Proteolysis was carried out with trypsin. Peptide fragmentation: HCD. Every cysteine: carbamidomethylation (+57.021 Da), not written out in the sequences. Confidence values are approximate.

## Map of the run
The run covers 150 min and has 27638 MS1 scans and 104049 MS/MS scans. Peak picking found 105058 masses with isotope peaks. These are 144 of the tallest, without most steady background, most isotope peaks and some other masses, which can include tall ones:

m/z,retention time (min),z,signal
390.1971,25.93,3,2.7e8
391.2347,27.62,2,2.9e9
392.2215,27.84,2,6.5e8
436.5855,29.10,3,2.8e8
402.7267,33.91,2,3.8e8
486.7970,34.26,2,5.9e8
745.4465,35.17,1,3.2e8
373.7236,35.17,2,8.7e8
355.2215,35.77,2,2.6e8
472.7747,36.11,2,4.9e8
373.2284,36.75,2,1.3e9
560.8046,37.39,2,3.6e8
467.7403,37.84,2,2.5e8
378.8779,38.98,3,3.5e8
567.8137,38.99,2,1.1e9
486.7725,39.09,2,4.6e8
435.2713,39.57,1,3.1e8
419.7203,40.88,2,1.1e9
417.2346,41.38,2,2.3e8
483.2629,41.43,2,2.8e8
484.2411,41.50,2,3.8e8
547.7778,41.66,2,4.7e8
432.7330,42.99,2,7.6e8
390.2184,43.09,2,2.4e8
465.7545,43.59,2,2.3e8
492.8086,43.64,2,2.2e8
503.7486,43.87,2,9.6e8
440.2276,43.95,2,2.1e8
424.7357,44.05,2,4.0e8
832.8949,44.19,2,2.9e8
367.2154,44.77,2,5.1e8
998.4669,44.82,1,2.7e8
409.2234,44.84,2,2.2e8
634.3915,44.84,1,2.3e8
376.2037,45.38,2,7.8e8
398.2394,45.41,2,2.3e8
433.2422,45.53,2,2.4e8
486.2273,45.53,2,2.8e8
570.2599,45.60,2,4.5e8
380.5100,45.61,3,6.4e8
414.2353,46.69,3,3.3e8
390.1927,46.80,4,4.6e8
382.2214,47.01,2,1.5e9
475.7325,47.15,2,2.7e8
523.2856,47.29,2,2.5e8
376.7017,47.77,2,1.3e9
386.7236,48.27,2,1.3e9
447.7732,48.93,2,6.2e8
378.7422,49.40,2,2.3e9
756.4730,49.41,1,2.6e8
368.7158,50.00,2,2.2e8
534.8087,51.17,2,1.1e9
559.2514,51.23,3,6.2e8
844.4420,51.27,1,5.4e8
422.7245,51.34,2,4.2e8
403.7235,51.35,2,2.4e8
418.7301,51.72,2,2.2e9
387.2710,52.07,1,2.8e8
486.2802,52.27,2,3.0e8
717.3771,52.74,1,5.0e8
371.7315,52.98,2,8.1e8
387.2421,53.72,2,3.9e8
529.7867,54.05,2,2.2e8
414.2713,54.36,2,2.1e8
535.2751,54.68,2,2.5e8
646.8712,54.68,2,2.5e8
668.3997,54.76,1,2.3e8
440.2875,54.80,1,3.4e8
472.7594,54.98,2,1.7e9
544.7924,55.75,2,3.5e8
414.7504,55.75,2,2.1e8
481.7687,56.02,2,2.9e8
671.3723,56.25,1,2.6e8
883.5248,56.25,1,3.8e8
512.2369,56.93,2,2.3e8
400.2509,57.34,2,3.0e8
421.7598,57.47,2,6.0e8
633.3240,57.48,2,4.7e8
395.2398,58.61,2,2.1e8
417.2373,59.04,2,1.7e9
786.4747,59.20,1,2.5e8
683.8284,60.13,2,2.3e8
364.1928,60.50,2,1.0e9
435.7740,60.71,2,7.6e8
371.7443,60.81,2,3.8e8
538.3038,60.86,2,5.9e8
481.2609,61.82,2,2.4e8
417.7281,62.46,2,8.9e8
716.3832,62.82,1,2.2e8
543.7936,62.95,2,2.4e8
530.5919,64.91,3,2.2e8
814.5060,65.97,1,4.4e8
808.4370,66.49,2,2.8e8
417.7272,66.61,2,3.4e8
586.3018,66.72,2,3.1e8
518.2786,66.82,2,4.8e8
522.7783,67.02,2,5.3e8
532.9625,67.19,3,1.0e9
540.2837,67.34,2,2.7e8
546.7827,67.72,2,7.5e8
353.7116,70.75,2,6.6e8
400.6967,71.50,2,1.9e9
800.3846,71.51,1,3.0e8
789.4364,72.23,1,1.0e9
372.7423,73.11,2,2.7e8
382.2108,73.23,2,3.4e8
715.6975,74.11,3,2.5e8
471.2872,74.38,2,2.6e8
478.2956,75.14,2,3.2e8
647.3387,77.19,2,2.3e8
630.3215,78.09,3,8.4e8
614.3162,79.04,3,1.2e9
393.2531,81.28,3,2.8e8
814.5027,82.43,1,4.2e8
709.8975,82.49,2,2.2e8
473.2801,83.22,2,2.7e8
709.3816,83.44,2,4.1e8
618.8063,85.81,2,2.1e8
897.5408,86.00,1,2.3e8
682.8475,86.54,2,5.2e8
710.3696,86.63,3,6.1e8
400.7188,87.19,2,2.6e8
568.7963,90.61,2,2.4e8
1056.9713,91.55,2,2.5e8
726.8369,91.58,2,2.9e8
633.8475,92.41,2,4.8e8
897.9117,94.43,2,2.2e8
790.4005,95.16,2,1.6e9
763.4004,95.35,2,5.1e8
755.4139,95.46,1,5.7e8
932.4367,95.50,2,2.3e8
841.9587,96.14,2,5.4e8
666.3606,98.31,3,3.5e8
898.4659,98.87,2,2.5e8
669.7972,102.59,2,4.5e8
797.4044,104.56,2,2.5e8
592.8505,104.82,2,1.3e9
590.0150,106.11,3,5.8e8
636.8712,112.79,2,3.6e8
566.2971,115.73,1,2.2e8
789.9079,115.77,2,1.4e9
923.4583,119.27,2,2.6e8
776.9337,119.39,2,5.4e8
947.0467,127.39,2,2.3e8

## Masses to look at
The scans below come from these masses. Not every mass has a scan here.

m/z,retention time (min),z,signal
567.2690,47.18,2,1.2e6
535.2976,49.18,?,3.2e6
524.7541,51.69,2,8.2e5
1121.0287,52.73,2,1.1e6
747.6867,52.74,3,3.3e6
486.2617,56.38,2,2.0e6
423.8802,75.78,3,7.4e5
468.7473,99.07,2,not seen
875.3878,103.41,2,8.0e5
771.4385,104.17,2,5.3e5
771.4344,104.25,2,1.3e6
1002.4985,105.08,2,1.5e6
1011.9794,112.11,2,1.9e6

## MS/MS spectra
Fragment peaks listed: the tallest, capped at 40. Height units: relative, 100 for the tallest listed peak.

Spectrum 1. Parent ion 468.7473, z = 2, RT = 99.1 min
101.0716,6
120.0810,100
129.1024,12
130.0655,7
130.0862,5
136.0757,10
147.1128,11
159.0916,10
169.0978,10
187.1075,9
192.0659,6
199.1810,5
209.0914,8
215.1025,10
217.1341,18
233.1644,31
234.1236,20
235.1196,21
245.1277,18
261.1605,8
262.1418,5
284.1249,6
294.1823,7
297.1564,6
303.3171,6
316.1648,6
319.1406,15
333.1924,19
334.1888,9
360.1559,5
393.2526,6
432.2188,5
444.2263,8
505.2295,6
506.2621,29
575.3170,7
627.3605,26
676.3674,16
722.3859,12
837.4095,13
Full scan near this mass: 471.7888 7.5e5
Top hit: VDFLEWK
Est. probability: 99%
Could also be: -
Interpreted peaks: 147.11 is y1; 333.19 is y2; 575.32 is y4; 722.39 is y5; 837.41 is y6; 215.10 is b2; 129.10 is y1-H2O; 130.09 is y1-NH3; 316.16 is y2-NH3; 444.23 is y3-H2O; 187.11 is a2; 505.23 is internal DFLE; 120.08 is imm F; 159.09 is imm W

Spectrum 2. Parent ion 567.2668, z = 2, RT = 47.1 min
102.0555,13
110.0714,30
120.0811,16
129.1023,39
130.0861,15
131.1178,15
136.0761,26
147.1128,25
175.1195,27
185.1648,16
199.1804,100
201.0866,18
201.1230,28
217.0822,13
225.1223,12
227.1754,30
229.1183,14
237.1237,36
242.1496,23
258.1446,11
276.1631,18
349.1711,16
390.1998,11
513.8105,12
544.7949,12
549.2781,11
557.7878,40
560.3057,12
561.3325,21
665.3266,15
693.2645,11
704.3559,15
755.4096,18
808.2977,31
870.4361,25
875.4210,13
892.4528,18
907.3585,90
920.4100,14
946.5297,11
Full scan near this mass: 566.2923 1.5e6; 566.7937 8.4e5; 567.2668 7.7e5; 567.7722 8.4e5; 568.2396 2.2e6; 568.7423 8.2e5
Top hit: LIVDDNDSDK
Est. probability: 85%
Could also be: something unlisted 15%
Interpreted peaks: 147.11 is y1; 349.17 is y3; 693.26 is y6; 808.30 is y7; 907.36 is y8; 227.18 is b2; 129.10 is y1-H2O; 130.09 is y1-NH3; 199.18 is a2

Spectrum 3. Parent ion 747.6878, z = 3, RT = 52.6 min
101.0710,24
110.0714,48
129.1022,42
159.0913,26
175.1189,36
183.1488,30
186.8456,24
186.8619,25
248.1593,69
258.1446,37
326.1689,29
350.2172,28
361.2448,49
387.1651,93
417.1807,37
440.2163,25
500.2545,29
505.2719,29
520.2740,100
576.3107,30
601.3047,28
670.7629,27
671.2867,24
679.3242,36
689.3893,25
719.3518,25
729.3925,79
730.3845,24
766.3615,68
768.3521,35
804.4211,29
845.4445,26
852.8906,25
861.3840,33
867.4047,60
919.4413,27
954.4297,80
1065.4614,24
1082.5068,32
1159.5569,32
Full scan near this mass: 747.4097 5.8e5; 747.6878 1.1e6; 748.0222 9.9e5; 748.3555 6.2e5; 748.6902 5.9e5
Top hit: KEYVPLDNAEQSTSSSQETK
Est. probability: 90%
Could also be: -
Interpreted peaks: 248.16 is y2; 679.32 is y6; 766.36 is y7; 867.40 is y8; 954.43 is y9; 1082.51 is y10; 861.38 is y16(2+); 258.14 is b2; 520.27 is b4; 845.44 is b7; 1159.56 is b10; 129.10 is y1-H2O; 1065.46 is y10-NH3; 852.89 is y16-NH3(2+); 326.17 is internal PLD; 440.22 is internal PLDN; 101.07 is imm Q

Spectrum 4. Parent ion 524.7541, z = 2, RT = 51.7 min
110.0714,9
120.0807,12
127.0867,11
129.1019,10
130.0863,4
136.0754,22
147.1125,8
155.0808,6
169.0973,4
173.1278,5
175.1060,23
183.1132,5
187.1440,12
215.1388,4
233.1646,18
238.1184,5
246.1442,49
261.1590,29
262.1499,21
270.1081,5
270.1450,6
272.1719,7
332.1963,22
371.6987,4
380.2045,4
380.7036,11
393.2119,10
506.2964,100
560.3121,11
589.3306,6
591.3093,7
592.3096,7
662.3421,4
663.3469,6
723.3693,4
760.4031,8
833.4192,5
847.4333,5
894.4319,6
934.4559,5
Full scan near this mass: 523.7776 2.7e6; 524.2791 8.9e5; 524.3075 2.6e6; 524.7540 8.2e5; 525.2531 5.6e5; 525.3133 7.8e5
Top hit: GPDW[Trp->Kynurenin]SGNAIK
Est. probability: 40%
Could also be: something unlisted 60%
Interpreted peaks: 147.11 is y1; 589.33 is y6; 894.43 is y8; 155.08 is b2; 270.11 is b3; 129.10 is y1-H2O; 130.09 is y1-NH3; 127.09 is a2

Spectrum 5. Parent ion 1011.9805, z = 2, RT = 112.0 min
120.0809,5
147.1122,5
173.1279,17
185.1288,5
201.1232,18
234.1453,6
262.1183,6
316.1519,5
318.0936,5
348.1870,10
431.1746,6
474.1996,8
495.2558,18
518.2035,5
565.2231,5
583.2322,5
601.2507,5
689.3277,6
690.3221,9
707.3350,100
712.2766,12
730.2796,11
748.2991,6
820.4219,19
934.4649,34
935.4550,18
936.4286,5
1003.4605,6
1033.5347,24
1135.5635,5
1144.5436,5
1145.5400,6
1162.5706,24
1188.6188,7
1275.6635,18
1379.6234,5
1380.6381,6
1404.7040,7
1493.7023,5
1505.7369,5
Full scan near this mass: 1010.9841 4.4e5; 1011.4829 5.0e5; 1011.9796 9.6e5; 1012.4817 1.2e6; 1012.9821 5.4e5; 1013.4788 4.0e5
Top hit: SLDDSTELEVNLPDFNSK
Est. probability: 99%
Could also be: -
Interpreted peaks: 147.11 is y1; 234.15 is y2; 348.19 is y3; 495.26 is y4; 707.34 is y6; 820.42 is y7; 934.46 is y8; 1033.53 is y9; 1162.57 is y10; 1275.66 is y11; 1404.70 is y12; 1505.74 is y13; 201.12 is b2; 316.15 is b3; 431.17 is b4; 518.20 is b5; 748.30 is b7; 689.33 is y6-H2O; 690.32 is y6-NH3; 1144.54 is y10-H2O; 1145.54 is y10-NH3; 601.25 is b6-H2O; 730.28 is b7-H2O; 173.13 is a2; 1003.46 is parent-NH3(2+); 262.12 is internal FN; 318.09 is internal DDS; 474.20 is internal PDFN; 120.08 is imm F

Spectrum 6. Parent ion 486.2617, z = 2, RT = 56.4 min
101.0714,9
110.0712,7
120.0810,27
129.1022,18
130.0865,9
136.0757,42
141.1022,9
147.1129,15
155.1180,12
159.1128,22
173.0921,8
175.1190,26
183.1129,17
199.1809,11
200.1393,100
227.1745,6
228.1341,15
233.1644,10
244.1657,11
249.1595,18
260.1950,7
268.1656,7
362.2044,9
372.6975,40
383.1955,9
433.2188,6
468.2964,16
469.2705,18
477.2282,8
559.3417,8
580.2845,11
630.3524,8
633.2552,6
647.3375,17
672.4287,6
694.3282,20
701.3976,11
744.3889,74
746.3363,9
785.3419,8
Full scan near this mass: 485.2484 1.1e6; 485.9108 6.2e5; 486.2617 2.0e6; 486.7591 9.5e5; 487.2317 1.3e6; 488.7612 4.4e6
Top hit: NIPGLDNTK
Est. probability: 99%
Could also be: -
Interpreted peaks: 147.11 is y1; 362.20 is y3; 477.23 is y4; 647.34 is y6; 744.39 is y7; 372.70 is y7(2+); 228.13 is b2; 129.10 is y1-H2O; 130.09 is y1-NH3; 200.14 is a2; 268.17 is internal IPG; 383.20 is internal PGLD

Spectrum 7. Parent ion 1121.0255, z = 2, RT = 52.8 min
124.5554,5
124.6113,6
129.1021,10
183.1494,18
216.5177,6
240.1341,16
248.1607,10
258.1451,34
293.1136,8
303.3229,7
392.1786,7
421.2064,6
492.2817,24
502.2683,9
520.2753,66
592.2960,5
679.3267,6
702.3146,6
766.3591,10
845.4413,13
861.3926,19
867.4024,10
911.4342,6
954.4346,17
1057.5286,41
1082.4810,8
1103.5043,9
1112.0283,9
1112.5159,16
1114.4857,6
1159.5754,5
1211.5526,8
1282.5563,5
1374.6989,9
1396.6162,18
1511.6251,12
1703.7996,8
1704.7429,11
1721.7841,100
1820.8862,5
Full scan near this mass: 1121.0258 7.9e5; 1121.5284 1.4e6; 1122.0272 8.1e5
Same neutral mass as scan 3, at another charge and at about the same time. Shared peaks include that scan's b7, b10, y2, y6, y7, y8, y9 and y16(2+).
Top hit: KEYVPLDNAEQSTSSSQETK
Est. probability: 99%
Could also be: -
Interpreted peaks: 248.16 is y2; 592.30 is y5; 679.33 is y6; 766.36 is y7; 867.40 is y8; 954.43 is y9; 1082.48 is y10; 1211.55 is y11; 1282.56 is y12; 1396.62 is y13; 1511.63 is y14; 1721.78 is y16; 861.39 is y16(2+); 1820.89 is y17; 258.15 is b2; 421.21 is b3; 520.28 is b4; 845.44 is b7; 1159.58 is b10; 129.10 is y1-H2O; 1703.80 is y16-H2O; 1704.74 is y16-NH3; 240.13 is b2-H2O; 502.27 is b4-H2O; 492.28 is a4; 1112.03 is parent-H2O(2+); 1112.52 is parent-NH3(2+); 293.11 is internal EY; 392.18 is internal EYV

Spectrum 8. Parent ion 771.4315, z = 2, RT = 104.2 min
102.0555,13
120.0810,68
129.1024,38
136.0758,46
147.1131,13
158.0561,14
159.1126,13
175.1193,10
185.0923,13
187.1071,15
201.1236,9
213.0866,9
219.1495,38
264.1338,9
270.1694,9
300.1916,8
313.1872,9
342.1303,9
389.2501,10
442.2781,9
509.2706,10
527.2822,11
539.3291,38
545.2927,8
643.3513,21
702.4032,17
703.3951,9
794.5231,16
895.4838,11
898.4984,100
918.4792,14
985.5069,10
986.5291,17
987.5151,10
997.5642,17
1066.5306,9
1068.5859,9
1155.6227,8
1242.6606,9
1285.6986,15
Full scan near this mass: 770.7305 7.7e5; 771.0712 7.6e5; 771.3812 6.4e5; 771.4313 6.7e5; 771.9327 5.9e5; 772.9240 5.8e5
Top hit: SVLSSAVPSLPDTLR
Est. probability: 99%
Could also be: -
Interpreted peaks: 175.12 is y1; 389.25 is y3; 898.50 is y8; 997.56 is y9; 1155.62 is y11; 1242.66 is y12; 187.11 is b2; 300.19 is b3; 545.29 is b6; 527.28 is b6-H2O; 159.11 is a2

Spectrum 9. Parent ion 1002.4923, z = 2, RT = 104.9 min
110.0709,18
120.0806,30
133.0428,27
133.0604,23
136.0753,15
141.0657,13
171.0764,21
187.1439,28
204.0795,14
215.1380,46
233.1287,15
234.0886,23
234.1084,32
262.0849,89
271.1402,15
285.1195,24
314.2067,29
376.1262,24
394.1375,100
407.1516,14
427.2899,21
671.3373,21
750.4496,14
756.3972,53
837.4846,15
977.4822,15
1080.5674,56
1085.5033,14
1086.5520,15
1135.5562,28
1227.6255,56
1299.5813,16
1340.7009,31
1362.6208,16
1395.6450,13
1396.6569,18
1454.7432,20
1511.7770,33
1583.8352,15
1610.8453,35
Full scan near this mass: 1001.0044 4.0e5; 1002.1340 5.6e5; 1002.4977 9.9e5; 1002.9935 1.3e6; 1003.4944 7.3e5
Top hit: TLVLVSHSQDFLNGVCTN
Est. probability: 99%
Could also be: -
Interpreted peaks: 133.06 is y1; 234.11 is y2; 394.14 is y3; 215.14 is b2; 314.21 is b3; 427.29 is b4; 750.45 is b7; 837.48 is b8; 1080.57 is b10; 1227.63 is b11; 1340.70 is b12; 1454.74 is b13; 1511.78 is b14; 756.40 is b14(2+); 1610.85 is b15; 376.13 is y3-H2O; 187.14 is a2; 234.09 is internal CT-CO; 262.08 is internal CT; 271.14 is internal NGV; 110.07 is imm H; 120.08 is imm F; 133.04 is imm C(cam)

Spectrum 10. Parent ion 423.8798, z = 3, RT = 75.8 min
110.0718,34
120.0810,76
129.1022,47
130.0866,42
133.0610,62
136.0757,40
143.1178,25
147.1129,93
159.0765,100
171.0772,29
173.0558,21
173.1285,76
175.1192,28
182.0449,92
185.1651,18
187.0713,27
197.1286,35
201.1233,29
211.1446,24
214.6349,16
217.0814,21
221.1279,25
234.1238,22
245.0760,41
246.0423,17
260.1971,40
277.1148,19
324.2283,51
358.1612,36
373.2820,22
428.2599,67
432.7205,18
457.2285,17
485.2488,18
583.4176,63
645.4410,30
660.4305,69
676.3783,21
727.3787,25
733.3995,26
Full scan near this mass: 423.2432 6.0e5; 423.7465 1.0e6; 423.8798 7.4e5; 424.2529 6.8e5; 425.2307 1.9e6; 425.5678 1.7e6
Top hit: EIYHELFYR
Est. probability: 65%
Could also be: NAVRTDQHNSK 5%; something unlisted 30%
Interpreted peaks under the best match: 175.12 is y1; 485.25 is y3; 727.38 is y5; 432.72 is y6(2+); 110.07 is imm H; 120.08 is imm F; 136.08 is imm Y

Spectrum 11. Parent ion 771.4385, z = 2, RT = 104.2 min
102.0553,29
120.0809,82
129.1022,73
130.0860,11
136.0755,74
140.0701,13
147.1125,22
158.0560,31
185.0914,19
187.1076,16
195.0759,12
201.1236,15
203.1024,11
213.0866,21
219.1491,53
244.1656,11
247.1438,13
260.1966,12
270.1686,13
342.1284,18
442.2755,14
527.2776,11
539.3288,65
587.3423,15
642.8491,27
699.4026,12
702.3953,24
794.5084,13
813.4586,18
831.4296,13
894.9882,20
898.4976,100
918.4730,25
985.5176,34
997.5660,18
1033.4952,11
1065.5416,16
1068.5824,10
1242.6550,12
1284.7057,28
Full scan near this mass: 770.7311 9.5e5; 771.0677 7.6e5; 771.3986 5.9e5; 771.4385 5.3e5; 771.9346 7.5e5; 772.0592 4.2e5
The same precursor as scan 8 and at about the same time. Shared peaks include that scan's b2, y8, y9 and y12.
Top hit: SVLSSAVPSLPDTLR
Est. probability: 90%
Could also be: -
Interpreted peaks: 898.50 is y8; 997.57 is y9; 1242.66 is y12; 187.11 is b2; 527.28 is b6-H2O

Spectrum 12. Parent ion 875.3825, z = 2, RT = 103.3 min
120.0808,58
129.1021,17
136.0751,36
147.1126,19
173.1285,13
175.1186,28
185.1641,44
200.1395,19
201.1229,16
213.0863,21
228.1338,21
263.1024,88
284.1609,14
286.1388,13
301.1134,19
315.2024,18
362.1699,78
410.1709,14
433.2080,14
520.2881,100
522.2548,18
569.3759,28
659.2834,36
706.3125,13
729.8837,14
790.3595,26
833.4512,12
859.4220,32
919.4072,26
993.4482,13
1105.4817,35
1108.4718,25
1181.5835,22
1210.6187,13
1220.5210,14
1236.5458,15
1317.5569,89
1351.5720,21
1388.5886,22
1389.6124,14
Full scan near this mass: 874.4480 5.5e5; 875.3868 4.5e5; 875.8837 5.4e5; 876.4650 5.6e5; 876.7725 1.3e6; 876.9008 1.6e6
Top hit: FDVAPDWESYEYTK
Est. probability: 99%
Could also be: -
Interpreted peaks: 147.11 is y1; 790.36 is y6; 919.41 is y7; 1105.48 is y8; 1317.56 is y10; 659.28 is y10(2+); 1388.59 is y11; 263.10 is b2; 362.17 is b3; 433.21 is b4; 129.10 is y1-H2O; 522.25 is y4-H2O; 213.09 is internal PD; 286.14 is internal DVA; 120.08 is imm F; 136.08 is imm Y

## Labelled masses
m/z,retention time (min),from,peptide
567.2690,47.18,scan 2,LIVDDNDSDK
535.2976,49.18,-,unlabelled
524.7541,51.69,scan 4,GPDW[Trp->Kynurenin]SGNAIK (only a guess)
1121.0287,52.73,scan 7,KEYVPLDNAEQSTSSSQETK
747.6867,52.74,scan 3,KEYVPLDNAEQSTSSSQETK
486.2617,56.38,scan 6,NIPGLDNTK
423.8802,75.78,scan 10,EIYHELFYR (uncertain)
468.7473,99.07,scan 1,VDFLEWK
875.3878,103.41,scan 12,FDVAPDWESYEYTK
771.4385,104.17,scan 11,SVLSSAVPSLPDTLR
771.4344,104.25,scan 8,SVLSSAVPSLPDTLR
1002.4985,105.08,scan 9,TLVLVSHSQDFLNGVCTN
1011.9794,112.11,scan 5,SLDDSTELEVNLPDFNSK